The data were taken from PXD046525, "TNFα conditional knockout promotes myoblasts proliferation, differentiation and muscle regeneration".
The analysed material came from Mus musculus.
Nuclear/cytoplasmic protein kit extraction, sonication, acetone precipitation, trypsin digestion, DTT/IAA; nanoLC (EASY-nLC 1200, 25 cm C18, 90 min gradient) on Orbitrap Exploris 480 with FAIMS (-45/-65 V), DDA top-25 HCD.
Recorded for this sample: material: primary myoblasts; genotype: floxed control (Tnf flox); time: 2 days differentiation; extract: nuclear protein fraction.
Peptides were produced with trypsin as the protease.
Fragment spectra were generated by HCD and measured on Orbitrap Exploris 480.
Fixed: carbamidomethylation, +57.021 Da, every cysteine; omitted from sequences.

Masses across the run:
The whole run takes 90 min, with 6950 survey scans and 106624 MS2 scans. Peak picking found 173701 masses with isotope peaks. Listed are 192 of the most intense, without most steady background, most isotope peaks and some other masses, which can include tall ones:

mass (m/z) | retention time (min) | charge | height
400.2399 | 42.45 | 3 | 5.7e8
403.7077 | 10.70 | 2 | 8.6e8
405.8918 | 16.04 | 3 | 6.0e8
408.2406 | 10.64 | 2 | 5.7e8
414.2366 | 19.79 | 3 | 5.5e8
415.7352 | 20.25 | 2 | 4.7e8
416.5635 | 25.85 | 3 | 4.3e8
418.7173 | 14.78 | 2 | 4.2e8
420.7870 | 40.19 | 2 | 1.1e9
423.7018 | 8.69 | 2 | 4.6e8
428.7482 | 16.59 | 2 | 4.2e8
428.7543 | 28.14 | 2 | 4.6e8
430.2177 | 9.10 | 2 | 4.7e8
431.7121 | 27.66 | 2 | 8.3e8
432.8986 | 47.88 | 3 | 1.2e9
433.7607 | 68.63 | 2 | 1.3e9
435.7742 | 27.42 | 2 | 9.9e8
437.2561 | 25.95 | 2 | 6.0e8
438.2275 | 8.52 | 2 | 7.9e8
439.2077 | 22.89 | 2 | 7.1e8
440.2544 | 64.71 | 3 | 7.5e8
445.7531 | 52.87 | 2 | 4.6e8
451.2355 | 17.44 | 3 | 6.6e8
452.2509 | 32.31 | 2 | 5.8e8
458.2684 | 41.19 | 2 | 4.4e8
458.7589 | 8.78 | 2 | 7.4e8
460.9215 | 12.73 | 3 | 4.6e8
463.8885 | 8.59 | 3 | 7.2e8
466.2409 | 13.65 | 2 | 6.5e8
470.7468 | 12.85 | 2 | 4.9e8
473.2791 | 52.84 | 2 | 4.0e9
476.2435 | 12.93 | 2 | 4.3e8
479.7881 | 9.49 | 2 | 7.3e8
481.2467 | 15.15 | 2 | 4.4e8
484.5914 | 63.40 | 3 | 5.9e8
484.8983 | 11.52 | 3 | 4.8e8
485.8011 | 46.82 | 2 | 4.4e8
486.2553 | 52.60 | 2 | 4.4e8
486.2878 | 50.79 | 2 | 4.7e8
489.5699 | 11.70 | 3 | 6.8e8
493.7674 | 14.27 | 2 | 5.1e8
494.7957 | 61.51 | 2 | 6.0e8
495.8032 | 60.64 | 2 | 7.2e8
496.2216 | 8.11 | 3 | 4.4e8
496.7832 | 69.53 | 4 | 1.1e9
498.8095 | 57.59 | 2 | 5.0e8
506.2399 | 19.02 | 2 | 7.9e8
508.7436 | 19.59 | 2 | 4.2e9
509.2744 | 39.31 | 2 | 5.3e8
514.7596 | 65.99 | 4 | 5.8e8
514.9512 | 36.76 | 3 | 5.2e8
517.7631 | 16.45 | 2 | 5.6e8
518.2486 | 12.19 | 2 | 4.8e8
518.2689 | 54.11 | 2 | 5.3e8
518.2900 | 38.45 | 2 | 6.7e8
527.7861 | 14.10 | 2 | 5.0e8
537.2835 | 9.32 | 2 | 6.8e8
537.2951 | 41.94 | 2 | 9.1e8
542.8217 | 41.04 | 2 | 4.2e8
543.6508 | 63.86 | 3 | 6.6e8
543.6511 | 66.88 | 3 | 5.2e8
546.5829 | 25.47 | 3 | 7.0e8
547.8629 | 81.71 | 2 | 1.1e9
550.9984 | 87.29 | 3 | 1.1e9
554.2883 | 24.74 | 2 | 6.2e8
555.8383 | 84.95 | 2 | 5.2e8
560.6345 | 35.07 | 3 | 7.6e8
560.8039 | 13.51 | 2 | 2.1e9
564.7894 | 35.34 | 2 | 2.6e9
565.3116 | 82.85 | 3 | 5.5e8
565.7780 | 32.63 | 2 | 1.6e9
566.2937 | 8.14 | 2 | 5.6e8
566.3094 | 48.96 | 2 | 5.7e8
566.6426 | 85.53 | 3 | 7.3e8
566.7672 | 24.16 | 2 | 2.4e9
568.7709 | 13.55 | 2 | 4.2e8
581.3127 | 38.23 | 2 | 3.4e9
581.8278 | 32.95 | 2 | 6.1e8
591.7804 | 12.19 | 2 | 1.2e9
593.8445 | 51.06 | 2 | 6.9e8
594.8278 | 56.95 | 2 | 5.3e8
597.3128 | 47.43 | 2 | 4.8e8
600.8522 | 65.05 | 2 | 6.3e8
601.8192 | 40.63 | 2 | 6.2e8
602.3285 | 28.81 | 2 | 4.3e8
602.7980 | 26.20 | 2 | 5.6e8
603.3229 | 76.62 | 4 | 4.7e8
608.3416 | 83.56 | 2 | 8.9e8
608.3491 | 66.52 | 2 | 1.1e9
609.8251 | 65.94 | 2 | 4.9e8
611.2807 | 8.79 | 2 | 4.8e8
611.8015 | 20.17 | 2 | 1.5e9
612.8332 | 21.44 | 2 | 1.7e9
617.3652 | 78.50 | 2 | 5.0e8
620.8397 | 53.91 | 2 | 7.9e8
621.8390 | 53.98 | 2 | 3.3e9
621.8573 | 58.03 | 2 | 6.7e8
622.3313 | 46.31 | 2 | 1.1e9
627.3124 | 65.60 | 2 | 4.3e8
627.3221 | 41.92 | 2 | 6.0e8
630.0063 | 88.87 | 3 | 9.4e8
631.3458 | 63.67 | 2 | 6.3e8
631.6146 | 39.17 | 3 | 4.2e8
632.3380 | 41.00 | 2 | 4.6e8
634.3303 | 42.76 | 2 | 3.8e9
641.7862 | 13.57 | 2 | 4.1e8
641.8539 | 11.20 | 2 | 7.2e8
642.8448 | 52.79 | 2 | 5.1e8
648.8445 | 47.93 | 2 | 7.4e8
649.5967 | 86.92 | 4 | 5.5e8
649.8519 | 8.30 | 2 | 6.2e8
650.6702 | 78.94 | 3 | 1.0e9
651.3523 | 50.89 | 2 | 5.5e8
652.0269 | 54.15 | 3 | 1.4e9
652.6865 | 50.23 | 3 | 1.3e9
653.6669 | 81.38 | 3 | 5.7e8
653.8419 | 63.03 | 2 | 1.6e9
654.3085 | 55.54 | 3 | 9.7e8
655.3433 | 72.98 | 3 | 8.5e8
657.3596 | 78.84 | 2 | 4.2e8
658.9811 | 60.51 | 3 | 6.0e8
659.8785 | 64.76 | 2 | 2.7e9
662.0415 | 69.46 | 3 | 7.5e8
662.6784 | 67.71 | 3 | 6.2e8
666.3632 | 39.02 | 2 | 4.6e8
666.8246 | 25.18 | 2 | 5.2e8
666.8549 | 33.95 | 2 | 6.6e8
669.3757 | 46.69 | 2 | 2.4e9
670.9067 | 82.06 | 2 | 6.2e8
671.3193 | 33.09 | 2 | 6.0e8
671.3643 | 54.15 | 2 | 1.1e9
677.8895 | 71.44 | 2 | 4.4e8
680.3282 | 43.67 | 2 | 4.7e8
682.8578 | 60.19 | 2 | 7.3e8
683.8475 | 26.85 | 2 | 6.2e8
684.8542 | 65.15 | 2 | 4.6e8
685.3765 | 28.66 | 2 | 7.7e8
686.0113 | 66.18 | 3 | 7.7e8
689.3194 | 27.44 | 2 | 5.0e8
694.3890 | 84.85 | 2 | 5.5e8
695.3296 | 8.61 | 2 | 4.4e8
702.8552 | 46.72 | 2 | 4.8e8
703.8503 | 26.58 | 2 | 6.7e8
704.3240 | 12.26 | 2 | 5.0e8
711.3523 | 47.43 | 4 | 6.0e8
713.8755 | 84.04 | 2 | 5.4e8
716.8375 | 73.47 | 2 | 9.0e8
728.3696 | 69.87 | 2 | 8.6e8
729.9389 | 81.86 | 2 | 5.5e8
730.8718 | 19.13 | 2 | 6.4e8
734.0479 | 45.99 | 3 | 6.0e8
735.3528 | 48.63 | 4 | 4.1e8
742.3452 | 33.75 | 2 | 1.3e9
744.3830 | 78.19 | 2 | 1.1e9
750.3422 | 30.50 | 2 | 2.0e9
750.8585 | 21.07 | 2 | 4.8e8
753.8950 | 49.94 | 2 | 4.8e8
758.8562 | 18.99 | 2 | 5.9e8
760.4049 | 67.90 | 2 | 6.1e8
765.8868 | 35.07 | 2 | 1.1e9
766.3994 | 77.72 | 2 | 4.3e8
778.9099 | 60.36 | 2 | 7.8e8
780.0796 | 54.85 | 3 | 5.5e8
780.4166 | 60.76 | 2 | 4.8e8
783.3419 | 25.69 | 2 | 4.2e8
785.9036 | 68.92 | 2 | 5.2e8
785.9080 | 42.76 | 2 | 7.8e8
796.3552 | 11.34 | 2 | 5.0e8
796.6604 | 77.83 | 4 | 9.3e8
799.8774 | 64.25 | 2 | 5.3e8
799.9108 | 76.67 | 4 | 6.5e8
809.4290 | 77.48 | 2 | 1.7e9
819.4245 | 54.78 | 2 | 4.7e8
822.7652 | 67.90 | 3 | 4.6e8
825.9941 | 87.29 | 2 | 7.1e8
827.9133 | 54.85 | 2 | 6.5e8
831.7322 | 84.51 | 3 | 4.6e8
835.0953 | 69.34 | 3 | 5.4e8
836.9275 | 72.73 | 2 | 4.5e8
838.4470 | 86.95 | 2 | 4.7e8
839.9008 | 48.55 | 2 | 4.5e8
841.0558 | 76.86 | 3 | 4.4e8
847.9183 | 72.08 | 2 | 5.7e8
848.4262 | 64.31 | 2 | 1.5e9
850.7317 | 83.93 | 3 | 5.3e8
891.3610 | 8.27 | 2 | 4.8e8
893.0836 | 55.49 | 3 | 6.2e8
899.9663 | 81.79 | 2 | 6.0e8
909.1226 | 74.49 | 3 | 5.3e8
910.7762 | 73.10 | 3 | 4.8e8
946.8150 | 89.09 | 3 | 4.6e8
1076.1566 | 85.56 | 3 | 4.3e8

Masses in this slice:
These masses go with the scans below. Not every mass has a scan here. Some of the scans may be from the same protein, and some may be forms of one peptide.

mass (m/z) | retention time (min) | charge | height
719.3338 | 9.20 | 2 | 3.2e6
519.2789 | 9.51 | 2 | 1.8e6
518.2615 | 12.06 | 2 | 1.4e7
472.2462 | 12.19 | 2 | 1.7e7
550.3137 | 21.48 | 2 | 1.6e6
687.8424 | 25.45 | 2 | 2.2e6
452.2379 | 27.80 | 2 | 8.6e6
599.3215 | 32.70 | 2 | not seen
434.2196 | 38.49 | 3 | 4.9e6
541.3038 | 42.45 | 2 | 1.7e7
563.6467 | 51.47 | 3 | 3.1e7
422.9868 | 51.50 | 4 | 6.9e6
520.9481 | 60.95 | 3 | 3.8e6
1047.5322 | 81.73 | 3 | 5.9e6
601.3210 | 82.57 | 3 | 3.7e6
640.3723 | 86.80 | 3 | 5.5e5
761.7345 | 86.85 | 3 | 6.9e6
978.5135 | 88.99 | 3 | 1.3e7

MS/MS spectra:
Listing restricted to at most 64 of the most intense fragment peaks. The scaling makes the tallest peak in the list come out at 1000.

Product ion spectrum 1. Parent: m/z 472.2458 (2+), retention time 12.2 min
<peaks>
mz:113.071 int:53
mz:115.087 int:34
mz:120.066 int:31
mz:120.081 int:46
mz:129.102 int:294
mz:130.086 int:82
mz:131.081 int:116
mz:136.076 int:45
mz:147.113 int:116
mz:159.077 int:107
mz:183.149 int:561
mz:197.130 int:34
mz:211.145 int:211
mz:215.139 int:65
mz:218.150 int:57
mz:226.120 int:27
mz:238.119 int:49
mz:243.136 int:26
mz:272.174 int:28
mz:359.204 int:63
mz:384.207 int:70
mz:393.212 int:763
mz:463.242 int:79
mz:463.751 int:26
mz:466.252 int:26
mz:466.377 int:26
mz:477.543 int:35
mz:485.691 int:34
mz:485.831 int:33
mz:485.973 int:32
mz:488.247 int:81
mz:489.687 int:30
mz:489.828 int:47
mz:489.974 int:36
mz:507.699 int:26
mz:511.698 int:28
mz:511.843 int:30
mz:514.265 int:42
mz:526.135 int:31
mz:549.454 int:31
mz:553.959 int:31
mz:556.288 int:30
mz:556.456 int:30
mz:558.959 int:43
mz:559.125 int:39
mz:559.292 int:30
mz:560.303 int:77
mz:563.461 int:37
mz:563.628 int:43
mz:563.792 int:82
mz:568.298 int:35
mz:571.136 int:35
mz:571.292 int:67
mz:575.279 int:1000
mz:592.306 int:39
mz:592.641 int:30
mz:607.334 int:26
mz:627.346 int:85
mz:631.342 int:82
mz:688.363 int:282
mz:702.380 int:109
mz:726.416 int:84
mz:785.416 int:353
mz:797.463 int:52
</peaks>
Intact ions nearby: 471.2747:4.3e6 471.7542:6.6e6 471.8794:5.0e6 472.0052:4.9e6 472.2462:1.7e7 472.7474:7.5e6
Best hit: GTPISESPR (confidence 99%)
From: Utrophin (Utrn, E9Q6R7)
Fragment annotation: a2 131.08; b2 159.08; int. PI-CO 183.15; int. PI 211.15; b3-H2O 238.12; y2 272.17; y3 359.20; y7-H2O++ 384.21; y7++ 393.21; prec-H2O++ 463.24; y4 488.25; y5 575.28; y6 688.36; y7 785.42

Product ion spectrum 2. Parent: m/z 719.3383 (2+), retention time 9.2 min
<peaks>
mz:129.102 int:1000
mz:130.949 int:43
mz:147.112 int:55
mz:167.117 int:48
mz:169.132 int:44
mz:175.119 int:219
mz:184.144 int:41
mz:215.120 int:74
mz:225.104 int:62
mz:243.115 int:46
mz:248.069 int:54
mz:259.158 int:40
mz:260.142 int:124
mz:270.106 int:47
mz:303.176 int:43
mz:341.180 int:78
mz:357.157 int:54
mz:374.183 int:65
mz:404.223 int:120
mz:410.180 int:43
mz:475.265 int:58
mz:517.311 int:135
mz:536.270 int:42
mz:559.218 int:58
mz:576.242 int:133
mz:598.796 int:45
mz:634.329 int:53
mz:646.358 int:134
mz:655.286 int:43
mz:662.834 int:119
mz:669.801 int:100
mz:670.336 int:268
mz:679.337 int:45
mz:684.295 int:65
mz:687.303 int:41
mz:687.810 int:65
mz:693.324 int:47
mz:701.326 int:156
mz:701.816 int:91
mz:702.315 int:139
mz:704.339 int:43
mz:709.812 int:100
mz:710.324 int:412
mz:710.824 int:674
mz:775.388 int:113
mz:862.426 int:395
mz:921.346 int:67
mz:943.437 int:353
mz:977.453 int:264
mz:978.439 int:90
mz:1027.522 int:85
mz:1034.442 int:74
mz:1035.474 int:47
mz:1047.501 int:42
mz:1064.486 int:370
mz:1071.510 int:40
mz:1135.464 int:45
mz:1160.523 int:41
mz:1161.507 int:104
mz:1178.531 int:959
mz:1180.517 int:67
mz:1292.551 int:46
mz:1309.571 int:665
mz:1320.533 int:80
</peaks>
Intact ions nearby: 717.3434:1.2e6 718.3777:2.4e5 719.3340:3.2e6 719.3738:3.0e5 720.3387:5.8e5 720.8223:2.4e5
Best hit: KMNSDSEELTQR (confidence 99%)
From: Utrophin (Utrn, E9Q6R7)
Fragment annotation: y1 175.12; b2-NH3 243.12; b2 260.14; y2 303.18; b3-NH3 357.16; b3 374.18; y3 404.22; y4 517.31; b5-NH3 559.22; b5 576.24; y5 646.36; y11++ 655.29; prec-H2O++ 710.32; prec-NH3++ 710.82; y6 775.39; y7 862.43; b8 921.35; y8 977.45; b9 1034.44; y9 1064.49; y10-H2O 1160.52; y10-NH3 1161.51; y10 1178.53; y11-NH3 1292.55; y11 1309.57

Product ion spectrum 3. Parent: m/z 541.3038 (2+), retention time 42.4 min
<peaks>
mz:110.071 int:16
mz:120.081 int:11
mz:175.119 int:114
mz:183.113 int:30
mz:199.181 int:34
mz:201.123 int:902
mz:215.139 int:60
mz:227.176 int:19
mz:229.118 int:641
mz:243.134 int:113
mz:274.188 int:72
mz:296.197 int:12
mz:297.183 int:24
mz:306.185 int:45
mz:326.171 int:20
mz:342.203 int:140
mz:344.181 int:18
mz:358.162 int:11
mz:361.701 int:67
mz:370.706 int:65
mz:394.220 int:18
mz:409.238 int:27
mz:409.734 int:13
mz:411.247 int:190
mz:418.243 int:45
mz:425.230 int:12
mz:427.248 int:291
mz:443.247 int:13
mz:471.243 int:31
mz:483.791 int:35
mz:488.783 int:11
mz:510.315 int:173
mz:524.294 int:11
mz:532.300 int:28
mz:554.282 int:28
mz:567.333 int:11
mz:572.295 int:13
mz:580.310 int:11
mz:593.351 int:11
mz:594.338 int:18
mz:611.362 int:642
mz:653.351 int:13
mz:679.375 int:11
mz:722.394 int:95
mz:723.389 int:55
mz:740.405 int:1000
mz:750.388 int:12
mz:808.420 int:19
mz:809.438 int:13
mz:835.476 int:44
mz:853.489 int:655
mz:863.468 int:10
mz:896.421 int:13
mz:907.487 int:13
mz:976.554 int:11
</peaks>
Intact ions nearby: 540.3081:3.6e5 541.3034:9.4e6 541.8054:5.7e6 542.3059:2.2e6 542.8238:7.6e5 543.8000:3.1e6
Best hit: DLLETVHVR (confidence 99%)
From: Utrophin (Utrn, E9Q6R7)
Fragment annotation: imm. H 110.07; y1 175.12; int. LL-CO 199.18; a2 201.12; int. LE-CO 215.14; int. LL 227.18; b2 229.12; int. LE 243.13; y2 274.19; y5-H2O++ 297.18; y5++ 306.19; int. LET-H2O 326.17; b3 342.20; int. LET 344.18; y6-H2O++ 361.70; y6++ 370.71; y3-NH3 394.22; y3 411.25; y7-H2O++ 418.24; y7++ 427.25; a4 443.25; b4 471.24; y8++ 483.79; y4 510.32; prec-H2O++ 532.30; b5-H2O 554.28; b5 572.30; y5-H2O 593.35; y5-NH3 594.34; y5 611.36; b6-H2O 653.35; y6-H2O 722.39; y6 740.41; b7 808.42; y7-H2O 835.48; y7 853.49; b8 907.49

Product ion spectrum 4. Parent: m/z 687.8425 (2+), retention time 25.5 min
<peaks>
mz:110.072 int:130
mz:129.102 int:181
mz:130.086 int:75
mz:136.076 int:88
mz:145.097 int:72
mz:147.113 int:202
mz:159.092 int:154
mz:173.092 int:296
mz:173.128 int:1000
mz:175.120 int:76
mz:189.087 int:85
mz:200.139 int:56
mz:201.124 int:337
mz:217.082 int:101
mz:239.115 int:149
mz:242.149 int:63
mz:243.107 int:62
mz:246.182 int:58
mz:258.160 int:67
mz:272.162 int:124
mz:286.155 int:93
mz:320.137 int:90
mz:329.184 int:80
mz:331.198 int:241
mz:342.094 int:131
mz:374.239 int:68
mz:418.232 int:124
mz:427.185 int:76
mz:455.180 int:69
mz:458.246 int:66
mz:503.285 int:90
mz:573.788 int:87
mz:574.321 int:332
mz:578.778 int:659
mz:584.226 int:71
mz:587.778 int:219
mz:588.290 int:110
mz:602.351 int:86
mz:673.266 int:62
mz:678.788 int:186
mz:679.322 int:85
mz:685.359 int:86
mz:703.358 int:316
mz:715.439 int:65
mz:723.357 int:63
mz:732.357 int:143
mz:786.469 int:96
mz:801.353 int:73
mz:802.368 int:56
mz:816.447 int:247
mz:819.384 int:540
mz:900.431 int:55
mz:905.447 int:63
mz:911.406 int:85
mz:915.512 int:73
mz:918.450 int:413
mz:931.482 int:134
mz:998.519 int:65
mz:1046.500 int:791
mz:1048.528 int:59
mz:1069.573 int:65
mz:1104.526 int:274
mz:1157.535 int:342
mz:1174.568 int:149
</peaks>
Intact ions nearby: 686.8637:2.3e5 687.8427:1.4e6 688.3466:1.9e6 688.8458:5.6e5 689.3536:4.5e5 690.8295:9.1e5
Best hit: SLQN(+0.98)DLEAEQVK (confidence 99%)
From: Utrophin (Utrn, E9Q6R7)
Fragment annotation: y1-H2O 129.10; y1-NH3 130.09; y1 147.11; a2 173.13; b2 201.12; int. LQ 242.15; y2 246.18; b3 329.18; y3 374.24; b4-NH3 427.19; y4 503.29; y5 574.32; y10-H2O++ 578.78; y10++ 587.78; prec-NH3++ 679.32; y6-H2O 685.36; y6 703.36; b7 801.35; y7 816.45; y8 931.48; y9 1046.50; y10-NH3 1157.54; y10 1174.57

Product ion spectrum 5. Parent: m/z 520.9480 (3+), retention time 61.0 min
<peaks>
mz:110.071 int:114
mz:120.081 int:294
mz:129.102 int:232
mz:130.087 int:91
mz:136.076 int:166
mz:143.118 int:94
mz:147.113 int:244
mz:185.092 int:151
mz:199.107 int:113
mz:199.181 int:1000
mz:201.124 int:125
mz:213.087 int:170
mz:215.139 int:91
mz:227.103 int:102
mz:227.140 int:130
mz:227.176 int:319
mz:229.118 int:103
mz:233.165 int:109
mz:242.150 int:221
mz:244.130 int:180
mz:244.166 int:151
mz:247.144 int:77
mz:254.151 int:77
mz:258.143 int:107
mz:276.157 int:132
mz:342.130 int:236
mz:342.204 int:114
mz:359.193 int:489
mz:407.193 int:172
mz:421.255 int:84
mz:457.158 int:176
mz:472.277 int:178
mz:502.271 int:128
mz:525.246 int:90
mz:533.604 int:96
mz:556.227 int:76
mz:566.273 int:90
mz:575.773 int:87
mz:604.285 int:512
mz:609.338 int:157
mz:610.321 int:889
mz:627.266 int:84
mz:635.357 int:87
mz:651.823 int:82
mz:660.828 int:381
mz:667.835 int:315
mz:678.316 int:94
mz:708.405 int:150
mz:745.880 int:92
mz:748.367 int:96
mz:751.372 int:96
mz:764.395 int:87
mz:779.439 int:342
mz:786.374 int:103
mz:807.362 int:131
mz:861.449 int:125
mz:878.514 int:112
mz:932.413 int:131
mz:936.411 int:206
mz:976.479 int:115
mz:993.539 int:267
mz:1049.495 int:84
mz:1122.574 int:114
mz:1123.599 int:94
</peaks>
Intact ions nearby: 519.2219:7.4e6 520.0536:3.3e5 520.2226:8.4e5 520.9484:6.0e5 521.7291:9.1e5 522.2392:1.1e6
Best hit: LLDPEDVAVHLPDK (confidence 99%)
From: Utrophin (Utrn, E9Q6R7)
Fragment annotation: imm. H 110.07; y1-H2O 129.10; y1-NH3 130.09; y1 147.11; int. DP-CO 185.09; int. PE-CO 199.11; a2 199.18; int. LD-CO 201.12; int. DP 213.09; int. PE 227.10; b2 227.18; int. LD 229.12; y2-H2O 244.13; int. DPE 342.13; b3 342.20; y3 359.19; int. AVHL 421.26; int. DPED 457.16; y4 472.28; y5 609.34; y11++ 610.32; y12++ 667.84; y6 708.41; y7 779.44; y8 878.51; y9 993.54; y10 1122.57

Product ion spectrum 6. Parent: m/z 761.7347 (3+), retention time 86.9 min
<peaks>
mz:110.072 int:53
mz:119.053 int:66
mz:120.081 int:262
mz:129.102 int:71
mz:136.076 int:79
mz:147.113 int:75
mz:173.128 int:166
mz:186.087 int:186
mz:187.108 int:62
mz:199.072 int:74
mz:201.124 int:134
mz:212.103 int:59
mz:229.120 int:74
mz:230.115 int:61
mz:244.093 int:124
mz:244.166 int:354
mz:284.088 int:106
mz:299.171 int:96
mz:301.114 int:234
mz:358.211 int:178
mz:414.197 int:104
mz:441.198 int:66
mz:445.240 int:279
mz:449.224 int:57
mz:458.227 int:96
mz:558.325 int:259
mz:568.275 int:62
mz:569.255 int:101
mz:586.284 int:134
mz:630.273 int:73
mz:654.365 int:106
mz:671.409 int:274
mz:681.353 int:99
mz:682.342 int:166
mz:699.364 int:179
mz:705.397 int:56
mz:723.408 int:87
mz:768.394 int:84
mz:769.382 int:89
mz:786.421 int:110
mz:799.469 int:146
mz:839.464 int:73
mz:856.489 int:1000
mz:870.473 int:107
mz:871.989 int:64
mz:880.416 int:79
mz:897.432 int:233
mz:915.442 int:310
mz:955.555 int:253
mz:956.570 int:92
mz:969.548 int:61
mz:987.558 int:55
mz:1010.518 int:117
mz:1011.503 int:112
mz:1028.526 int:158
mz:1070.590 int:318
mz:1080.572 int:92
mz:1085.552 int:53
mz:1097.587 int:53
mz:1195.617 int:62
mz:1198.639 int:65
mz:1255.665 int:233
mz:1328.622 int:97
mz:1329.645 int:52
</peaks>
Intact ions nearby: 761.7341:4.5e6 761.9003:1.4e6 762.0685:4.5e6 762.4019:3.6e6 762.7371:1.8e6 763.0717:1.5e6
Best hit: QTLDQLSEIGQDVGQLLSNPK (confidence 99%)
From: Utrophin (Utrn, E9Q6R7)
Fragment annotation: y1-H2O 129.10; y1 147.11; int. LS-CO 173.13; int. GQ 186.09; int. LS 201.12; b2-H2O 212.10; int. LD 229.12; b2 230.12; int. DQ 244.09; y2 244.17; int. IGQ 299.17; int. GQD 301.11; y3 358.21; int. IGQD 414.20; b4-NH3 441.20; y4 445.24; b4 458.23; y5 558.33; b5-H2O 568.28; b5-NH3 569.26; b5 586.28; y6 671.41; b6-H2O 681.35; b6-NH3 682.34; b6 699.36; b7-H2O 768.39; y7 799.47; y8-NH3 839.46; y8 856.49; b8-H2O 897.43; b8 915.44; y9 955.56; b9-H2O 1010.52; b9-NH3 1011.50; b9 1028.53; y10 1070.59; b10 1085.55; y11 1198.64; y12 1255.67; b12 1328.62

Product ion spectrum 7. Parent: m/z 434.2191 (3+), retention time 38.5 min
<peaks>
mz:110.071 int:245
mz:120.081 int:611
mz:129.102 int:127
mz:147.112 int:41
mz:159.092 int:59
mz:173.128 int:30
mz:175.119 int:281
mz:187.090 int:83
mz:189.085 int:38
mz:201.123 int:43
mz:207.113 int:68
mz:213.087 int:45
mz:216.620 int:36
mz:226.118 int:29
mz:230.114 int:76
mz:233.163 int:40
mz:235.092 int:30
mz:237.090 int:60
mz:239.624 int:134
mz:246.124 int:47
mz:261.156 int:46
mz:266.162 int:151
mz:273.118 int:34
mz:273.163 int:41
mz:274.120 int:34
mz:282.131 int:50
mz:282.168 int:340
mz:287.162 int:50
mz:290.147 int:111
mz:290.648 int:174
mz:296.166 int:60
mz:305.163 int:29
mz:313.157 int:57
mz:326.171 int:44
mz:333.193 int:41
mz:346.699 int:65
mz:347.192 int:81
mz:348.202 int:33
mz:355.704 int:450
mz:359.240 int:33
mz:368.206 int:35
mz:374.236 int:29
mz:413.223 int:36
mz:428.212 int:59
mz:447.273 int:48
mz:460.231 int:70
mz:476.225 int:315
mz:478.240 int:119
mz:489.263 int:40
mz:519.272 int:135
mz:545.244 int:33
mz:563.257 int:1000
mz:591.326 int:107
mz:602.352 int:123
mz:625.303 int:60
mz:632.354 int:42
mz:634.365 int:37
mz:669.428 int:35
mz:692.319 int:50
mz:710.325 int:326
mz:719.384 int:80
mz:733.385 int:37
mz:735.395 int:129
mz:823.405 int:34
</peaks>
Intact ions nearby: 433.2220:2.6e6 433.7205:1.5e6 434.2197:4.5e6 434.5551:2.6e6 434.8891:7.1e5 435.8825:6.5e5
Best hit: HKPDLFSWDR (confidence 99%)
From: Utrophin (Utrn, E9Q6R7)
Fragment annotation: imm. H 110.07; imm. F 120.08; imm. W 159.09; y1 175.12; int. PD 213.09; b4++ 239.62; int. SW-CO 246.12; b2 266.16; y2-NH3 273.12; int. SW 274.12; y4++ 282.13; b5-H2O++ 287.16; y2 290.15; b5++ 296.17; int. PDL 326.17; prec-H2O+++ 428.21; b4-H2O 460.23; y3 476.23; b4 478.24; y4-H2O 545.24; y4 563.26; b5 591.33; y5-H2O 692.32; y5 710.33; y6 823.41

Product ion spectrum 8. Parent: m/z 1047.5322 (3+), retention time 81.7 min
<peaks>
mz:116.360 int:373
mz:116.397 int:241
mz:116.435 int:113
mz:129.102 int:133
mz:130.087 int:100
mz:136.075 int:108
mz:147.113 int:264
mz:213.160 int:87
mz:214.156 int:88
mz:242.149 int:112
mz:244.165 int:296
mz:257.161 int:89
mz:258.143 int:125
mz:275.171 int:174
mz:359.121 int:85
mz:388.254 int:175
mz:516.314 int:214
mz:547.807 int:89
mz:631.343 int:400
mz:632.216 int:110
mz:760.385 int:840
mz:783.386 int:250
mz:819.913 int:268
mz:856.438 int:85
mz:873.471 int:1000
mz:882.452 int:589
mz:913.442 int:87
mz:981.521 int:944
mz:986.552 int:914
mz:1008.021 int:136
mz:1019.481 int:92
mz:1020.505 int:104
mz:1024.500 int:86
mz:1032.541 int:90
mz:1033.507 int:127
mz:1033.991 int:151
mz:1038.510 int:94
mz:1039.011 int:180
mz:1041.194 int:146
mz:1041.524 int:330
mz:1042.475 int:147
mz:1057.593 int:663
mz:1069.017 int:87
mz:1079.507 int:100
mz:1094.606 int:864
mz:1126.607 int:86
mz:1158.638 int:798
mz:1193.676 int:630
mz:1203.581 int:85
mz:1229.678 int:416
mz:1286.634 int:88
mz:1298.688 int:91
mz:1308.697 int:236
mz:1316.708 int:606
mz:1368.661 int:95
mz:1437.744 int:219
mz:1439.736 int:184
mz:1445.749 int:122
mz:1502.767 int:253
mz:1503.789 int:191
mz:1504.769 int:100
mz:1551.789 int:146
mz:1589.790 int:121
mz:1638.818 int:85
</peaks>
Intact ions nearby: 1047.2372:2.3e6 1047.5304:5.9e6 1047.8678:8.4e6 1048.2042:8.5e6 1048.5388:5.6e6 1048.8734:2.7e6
Best hit: VNSLTHMVVIVDENSGESATALLEDQLQK (confidence 98%)
From: Utrophin (Utrn, E9Q6R7)
Fragment annotation: y1-H2O 129.10; y1-NH3 130.09; y1 147.11; int. VI 213.16; int. QL-CO 214.16; int. QL 242.15; y2-H2O 257.16; y2-NH3 258.14; y2 275.17; int. DEN 359.12; y3 388.25; y4 516.31; b10++ 547.81; y5 631.34; y6 760.39; b7 783.39; b15++ 819.91; y7-NH3 856.44; y7 873.47; b8 882.45; b9 981.52; y8 986.55; b20-H2O++ 1033.51; b20-NH3++ 1033.99; prec-H2O+++ 1041.52; y9 1057.59; b21-H2O++ 1069.02; b10 1094.61; y10 1158.64; b11 1193.68; y11 1229.68; y12-H2O 1298.69; b12 1308.70; y12 1316.71; b26-NH3++ 1368.66; b13 1437.74; y13 1445.75; y14 1502.77; b14 1551.79; y15 1589.79; b15 1638.82

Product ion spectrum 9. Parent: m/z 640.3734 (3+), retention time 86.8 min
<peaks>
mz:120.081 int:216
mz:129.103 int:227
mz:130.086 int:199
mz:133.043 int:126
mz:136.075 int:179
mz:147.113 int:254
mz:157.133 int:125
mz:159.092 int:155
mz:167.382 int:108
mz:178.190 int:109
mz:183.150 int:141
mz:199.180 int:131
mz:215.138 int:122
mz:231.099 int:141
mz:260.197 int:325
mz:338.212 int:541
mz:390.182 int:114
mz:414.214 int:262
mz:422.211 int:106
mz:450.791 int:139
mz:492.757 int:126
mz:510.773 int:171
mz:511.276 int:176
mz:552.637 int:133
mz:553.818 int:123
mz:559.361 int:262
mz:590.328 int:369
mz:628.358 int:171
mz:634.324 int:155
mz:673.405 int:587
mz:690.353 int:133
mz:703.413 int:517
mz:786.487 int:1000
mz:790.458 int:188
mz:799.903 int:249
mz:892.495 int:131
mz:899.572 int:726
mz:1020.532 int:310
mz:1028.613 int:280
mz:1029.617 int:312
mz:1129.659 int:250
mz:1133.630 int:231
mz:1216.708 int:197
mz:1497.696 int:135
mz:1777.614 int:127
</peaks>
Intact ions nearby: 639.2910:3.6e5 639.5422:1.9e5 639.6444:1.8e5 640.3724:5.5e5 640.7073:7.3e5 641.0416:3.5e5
Best hit: KKFDAISTELLNWILK (confidence 99%)
From: Utrophin (Utrn, E9Q6R7)
Fragment annotation: imm. F 120.08; b2++ 129.10; y1-NH3 130.09; y1 147.11; imm. W 159.09; int. TE 231.10; y2 260.20; int. LNW 414.21; b9++ 510.77; b9++ M+1 511.28; y4 559.36; b5 590.33; y5 673.41; b6 703.41; y6 786.49; b7 790.46; y7 899.57; b9 1020.53; y8 1028.61; y8 M+1 1029.62; y9 1129.66; b10 1133.63; y10 1216.71

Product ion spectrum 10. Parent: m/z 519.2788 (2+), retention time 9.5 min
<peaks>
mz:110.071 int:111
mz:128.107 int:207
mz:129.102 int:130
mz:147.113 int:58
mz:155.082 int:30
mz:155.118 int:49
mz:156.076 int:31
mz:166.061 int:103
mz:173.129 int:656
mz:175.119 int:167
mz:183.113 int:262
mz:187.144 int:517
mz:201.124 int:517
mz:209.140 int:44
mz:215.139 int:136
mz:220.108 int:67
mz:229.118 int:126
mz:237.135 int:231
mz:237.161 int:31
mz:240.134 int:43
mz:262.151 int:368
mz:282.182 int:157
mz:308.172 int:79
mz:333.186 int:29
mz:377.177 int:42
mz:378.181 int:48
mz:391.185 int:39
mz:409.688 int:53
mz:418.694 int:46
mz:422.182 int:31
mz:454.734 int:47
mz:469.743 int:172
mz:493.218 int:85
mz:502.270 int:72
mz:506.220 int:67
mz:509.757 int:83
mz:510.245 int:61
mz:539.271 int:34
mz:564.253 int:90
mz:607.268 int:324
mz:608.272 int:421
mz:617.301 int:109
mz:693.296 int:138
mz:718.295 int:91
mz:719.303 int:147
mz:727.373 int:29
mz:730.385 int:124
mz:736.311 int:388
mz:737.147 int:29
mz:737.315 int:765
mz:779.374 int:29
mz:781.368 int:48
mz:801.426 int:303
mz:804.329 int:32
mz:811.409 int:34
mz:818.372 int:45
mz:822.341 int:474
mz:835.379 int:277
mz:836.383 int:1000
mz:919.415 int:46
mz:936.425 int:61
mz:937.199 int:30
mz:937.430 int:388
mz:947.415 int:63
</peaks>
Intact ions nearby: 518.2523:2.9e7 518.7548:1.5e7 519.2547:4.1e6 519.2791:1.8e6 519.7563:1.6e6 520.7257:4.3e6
Best hit: VHALN(+0.98)NVNR (confidence 85%) or none of these (confidence 15%)
From: Utrophin (Utrn, E9Q6R7)
Fragment annotation: imm. H 110.07; y1 175.12; a2 209.14; b2 237.14; b3 308.17; y8++ 469.74; y4 502.27; y5 617.30; y6 730.39; y7 801.43

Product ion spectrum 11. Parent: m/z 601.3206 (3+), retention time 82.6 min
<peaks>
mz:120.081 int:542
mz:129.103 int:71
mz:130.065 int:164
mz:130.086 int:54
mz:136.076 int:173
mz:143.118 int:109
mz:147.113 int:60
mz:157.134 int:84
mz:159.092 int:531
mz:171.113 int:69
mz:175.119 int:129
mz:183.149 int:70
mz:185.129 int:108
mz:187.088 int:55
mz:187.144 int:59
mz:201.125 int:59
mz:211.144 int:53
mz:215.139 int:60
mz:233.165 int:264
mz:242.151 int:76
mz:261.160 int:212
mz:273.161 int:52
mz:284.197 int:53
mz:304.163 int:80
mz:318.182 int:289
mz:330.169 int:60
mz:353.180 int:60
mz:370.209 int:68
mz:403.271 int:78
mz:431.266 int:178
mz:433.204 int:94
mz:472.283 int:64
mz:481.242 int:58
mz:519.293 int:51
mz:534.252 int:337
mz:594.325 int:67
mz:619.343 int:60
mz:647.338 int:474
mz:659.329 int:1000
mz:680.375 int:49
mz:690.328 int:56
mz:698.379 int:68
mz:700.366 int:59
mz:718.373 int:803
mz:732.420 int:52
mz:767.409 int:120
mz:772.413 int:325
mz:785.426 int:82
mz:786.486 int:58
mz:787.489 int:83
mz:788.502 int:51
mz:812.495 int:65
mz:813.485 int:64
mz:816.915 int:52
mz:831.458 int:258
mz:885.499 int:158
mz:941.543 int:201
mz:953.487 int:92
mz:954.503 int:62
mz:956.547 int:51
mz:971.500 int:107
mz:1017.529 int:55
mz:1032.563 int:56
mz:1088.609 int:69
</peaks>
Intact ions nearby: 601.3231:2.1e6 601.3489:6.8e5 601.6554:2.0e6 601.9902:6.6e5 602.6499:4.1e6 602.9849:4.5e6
Best hit: QLQQLSSWLALTEER (confidence 99%)
From: Utrophin (Utrn, E9Q6R7)
Fragment annotation: imm. W 159.09; y1 175.12; b2 242.15; y2 304.16; b3-NH3 353.18; b3 370.21; y3 433.20; b4-NH3 481.24; y4 534.25; b5-NH3 594.33; y5 647.34; b6-H2O 680.38; b6 698.38; y6-H2O 700.37; y6 718.37; b7-H2O 767.41; y7 831.46; b8-H2O 953.49; b8 971.50; y8 1017.53

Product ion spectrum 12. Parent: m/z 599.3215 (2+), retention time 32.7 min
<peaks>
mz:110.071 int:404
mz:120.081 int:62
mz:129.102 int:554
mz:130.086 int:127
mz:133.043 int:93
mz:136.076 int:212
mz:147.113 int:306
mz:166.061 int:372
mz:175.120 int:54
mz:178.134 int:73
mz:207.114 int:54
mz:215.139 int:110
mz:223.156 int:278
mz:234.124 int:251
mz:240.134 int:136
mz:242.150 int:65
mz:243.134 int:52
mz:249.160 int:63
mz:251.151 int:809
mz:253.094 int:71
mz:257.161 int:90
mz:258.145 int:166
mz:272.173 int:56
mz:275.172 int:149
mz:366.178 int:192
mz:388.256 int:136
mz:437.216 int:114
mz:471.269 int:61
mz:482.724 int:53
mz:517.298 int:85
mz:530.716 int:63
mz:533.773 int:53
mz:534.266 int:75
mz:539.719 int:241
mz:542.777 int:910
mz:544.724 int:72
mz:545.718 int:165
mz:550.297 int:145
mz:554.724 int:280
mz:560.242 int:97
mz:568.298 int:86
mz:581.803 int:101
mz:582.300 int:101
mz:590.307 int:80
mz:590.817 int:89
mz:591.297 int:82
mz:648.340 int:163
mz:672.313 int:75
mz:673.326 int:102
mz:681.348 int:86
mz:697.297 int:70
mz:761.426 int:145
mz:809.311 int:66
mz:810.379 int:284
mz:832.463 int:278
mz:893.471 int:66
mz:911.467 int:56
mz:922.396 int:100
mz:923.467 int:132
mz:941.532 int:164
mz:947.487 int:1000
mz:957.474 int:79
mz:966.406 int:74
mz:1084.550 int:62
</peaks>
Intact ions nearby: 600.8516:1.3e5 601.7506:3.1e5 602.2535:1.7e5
Best hit: LHDALMELQK (confidence 99%)
From: Utrophin (Utrn, E9Q6R7)
Fragment annotation: imm. H 110.07; y1-H2O 129.10; y1-NH3 130.09; y1 147.11; int. EL-CO 215.14; a2 223.16; int. LQ 242.15; int. EL 243.13; b2 251.15; int. HD 253.09; y2-H2O 257.16; y2-NH3 258.15; y2 275.17; b3 366.18; y3 388.26; b4 437.22; y4 517.30; y9-H2O++ 533.77; y9-NH3++ 534.27; y9++ 542.78; b5 550.30; y5 648.34; y6 761.43; b7 810.38; y7 832.46; b8 923.47; y8 947.49; y9 1084.55

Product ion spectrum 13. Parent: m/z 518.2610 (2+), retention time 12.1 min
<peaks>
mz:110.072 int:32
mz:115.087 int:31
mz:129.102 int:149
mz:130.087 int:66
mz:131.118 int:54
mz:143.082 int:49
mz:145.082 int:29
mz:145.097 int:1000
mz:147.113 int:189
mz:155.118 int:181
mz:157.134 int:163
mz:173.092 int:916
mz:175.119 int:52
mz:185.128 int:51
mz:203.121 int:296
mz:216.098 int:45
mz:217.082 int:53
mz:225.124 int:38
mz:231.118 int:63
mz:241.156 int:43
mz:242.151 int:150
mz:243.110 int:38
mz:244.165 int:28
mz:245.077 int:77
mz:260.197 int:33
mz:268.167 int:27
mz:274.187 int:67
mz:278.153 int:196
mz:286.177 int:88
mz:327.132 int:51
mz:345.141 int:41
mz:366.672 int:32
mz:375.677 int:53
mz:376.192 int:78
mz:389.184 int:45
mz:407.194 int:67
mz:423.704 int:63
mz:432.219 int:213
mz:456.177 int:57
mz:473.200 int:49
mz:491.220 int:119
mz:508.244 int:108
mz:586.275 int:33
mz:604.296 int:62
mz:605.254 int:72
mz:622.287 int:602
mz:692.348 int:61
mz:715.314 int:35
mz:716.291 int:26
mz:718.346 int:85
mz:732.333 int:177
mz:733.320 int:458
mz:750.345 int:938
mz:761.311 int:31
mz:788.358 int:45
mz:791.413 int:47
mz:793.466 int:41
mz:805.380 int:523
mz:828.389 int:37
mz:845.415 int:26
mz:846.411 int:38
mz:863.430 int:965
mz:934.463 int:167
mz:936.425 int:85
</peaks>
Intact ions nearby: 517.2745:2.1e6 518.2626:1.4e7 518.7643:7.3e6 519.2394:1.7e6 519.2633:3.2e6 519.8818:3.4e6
Best hit: TAIQNTEMK (confidence 99%)
From: Utrophin (Utrn, E9Q6R7)
Fragment annotation: y1-H2O 129.10; y1-NH3 130.09; a2 145.10; y1 147.11; int. AI-CO 157.13; b2 173.09; int. AI 185.13; int. NT 216.10; int. IQ 242.15; int. QN 243.11; b3-H2O 268.17; y2 278.15; b3 286.18; int. NTE-H2O 327.13; int. NTE 345.14; y6-H2O++ 366.67; y6++ 375.68; y3-H2O 389.18; y3 407.19; y7-NH3++ 423.70; y7++ 432.22; int. QNTE 473.20; y4-NH3 491.22; y4 508.24; y5 622.29; y6-H2O 732.33; y6-NH3 733.32; y6 750.35; y7-H2O 845.42; y7-NH3 846.41; y7 863.43; y8 934.46
Likely interfering peptide: VMSNLDSNR, charge 2, m/z 518.25; its peaks: y1 175.12; b2 231.12; y3 376.19; y6 718.35; y7 805.38; y8 936.43

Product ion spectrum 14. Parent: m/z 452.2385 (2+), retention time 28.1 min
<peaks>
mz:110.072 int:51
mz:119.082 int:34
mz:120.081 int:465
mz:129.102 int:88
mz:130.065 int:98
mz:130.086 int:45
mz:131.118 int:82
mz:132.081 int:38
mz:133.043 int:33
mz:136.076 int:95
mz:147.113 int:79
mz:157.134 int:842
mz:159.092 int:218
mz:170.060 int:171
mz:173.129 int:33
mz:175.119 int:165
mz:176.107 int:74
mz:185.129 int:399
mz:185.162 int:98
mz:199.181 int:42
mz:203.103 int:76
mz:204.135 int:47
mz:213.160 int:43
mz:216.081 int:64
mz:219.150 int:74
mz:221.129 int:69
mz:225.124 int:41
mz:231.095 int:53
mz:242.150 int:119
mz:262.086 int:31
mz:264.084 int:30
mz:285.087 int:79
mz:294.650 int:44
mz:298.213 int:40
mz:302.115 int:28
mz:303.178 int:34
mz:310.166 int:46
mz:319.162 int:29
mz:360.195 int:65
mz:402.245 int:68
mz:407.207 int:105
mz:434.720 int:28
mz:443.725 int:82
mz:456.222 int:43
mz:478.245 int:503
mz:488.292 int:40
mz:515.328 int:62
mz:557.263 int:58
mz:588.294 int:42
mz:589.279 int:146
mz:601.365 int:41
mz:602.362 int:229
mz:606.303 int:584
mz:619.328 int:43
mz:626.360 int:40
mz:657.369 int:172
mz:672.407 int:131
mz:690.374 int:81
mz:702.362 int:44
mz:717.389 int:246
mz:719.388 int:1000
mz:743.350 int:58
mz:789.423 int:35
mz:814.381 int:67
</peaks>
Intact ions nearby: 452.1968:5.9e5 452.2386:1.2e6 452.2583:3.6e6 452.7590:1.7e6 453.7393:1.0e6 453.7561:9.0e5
Best hit: WDSLVQR (confidence 90%)
From: Utrophin (Utrn, E9Q6R7)
Fragment annotation: imm. W 159.09; y1 175.12; b2 302.12; y2 303.18; y3 402.25; prec-NH3++ 443.73; y4 515.33; y5 602.36; y6 717.39
Likely interfering peptide: FTCMAWTHDGK, charge 3, m/z 451.86; its peaks: y1 147.11; y2 204.14; y3 319.16; y4 456.22; y6 743.35; y7 814.38

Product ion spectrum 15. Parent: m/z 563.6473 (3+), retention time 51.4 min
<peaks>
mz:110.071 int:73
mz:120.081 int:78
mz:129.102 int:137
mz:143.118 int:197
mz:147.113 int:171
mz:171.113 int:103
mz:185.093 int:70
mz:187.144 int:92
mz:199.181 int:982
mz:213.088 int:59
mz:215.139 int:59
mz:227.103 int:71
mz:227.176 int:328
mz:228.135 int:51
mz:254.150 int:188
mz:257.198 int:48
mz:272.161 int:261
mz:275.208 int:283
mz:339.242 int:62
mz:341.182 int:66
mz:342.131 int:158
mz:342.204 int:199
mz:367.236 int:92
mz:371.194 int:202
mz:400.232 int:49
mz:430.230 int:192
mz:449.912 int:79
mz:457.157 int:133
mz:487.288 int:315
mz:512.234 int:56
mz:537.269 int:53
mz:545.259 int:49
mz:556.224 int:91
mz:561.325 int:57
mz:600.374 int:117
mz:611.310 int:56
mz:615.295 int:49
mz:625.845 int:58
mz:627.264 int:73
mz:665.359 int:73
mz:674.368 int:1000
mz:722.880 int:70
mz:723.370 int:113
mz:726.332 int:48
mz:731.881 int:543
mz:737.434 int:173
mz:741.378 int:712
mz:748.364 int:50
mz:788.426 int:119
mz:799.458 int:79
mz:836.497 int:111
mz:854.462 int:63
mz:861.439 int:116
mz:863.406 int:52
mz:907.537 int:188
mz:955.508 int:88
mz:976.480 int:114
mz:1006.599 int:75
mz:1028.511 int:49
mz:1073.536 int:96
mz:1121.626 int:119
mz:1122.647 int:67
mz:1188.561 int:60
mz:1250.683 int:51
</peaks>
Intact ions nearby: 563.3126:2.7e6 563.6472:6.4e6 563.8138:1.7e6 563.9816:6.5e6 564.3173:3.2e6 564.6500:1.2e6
Relative to scan 5, this peptide measures about 128.10 Da heavier. Shared peaks include that scan's b2, b3 and y1. Shifted by that mass: scan 5's y3 to 487.29 (y4 here), y4 to 600.37 (y5 here), y5 to 737.43 (y6 here), y6 to 836.50 (y7 here), y7 to 907.54 (y8 here).
Best hit: LLDPEDVAVHLPDKK (confidence 99%)
From: Utrophin (Utrn, E9Q6R7)
Fragment annotation: imm. H 110.07; y1-H2O 129.10; int. VA-CO 143.12; y1 147.11; int. VA 171.11; int. DP-CO 185.09; a2 199.18; int. DP 213.09; int. PE 227.10; b2 227.18; y2-H2O 257.20; y2 275.21; int. PDK 341.18; int. DPE 342.13; b3 342.20; y12+++ 449.91; int. DPED 457.16; y4 487.29; int. PEDVA 512.23; y10++ 561.33; y5 600.37; y11++ 625.85; y12-H2O++ 665.36; y12++ 674.37; y13-H2O++ 722.88; y13-NH3++ 723.37; y13++ 731.88; y6 737.43; y14++ 788.43; y7 836.50; y8 907.54; y9 1006.60; y10 1121.63; y11 1250.68

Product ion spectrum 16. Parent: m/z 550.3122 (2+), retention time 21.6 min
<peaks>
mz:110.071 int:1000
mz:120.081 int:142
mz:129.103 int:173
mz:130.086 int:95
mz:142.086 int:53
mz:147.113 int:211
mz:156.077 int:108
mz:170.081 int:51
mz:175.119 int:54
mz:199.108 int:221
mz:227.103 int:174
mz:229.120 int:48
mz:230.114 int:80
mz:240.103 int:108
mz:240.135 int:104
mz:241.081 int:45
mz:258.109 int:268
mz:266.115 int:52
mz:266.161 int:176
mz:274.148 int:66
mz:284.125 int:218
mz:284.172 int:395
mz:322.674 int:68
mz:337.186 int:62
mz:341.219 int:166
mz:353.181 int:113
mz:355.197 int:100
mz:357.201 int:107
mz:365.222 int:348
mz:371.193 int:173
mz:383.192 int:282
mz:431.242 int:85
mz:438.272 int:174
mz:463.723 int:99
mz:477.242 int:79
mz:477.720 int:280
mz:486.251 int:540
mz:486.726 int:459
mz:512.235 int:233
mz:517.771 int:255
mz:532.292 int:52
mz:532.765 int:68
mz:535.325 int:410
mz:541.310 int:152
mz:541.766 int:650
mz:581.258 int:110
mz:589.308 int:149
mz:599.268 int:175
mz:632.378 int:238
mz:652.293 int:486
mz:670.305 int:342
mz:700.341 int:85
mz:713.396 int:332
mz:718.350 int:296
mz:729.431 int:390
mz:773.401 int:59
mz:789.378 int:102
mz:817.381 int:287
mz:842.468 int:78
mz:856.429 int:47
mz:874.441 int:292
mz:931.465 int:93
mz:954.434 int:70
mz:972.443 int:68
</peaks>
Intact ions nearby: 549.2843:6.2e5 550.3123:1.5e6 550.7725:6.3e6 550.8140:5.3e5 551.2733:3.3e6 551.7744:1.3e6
Best hit: QELPPPPPPK (confidence 99%)
From: Utrophin (Utrn, E9Q6R7)
Fragment annotation: y1-H2O 129.10; y1-NH3 130.09; y1 147.11; a2 230.11; b2-NH3 241.08; b2 258.11; y3 341.22; b3-H2O 353.18; y7++ 365.22; b3 371.19; y4 438.27; y5 535.33; prec-H2O++ 541.31; y6 632.38; y7 729.43

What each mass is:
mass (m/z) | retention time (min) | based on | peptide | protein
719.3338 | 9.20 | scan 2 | KMNSDSEELTQR | Utrn
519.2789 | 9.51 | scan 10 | VHALN(+0.98)NVNR | Utrn
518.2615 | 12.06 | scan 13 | TAIQNTEMK | Utrn
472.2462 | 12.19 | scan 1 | GTPISESPR | Utrn
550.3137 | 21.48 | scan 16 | QELPPPPPPK | Utrn
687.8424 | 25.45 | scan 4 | SLQN(+0.98)DLEAEQVK | Utrn
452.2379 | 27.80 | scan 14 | WDSLVQR | Utrn
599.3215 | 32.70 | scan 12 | LHDALMELQK | Utrn
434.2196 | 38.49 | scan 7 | HKPDLFSWDR | Utrn
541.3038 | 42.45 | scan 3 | DLLETVHVR | Utrn
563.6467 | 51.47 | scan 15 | LLDPEDVAVHLPDKK | Utrn
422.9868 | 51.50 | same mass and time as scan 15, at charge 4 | LLDPEDVAVHLPDKK | Utrn
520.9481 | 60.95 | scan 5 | LLDPEDVAVHLPDK | Utrn
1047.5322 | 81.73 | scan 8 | VNSLTHMVVIVDENSGESATALLEDQLQK | Utrn
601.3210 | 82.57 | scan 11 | QLQQLSSWLALTEER | Utrn
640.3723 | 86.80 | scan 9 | KKFDAISTELLNWILK | Utrn
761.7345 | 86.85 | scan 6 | QTLDQLSEIGQDVGQLLSNPK | Utrn
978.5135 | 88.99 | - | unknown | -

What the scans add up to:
- Scans 1, 2, 3, 4, 5, 6, 7, 8, 9, 10, 11, 12, 13, 14, 15 and 16: 16 peptides of Utrophin (Utrn, E9Q6R7). These scans cover residues 87-95, 192-201, 227-241, 415-424, 426-440, 465-505, 585-605, 609-627, 651-659, 669-678, 690-705, 708-716 and 823-831 of its 3430 residues.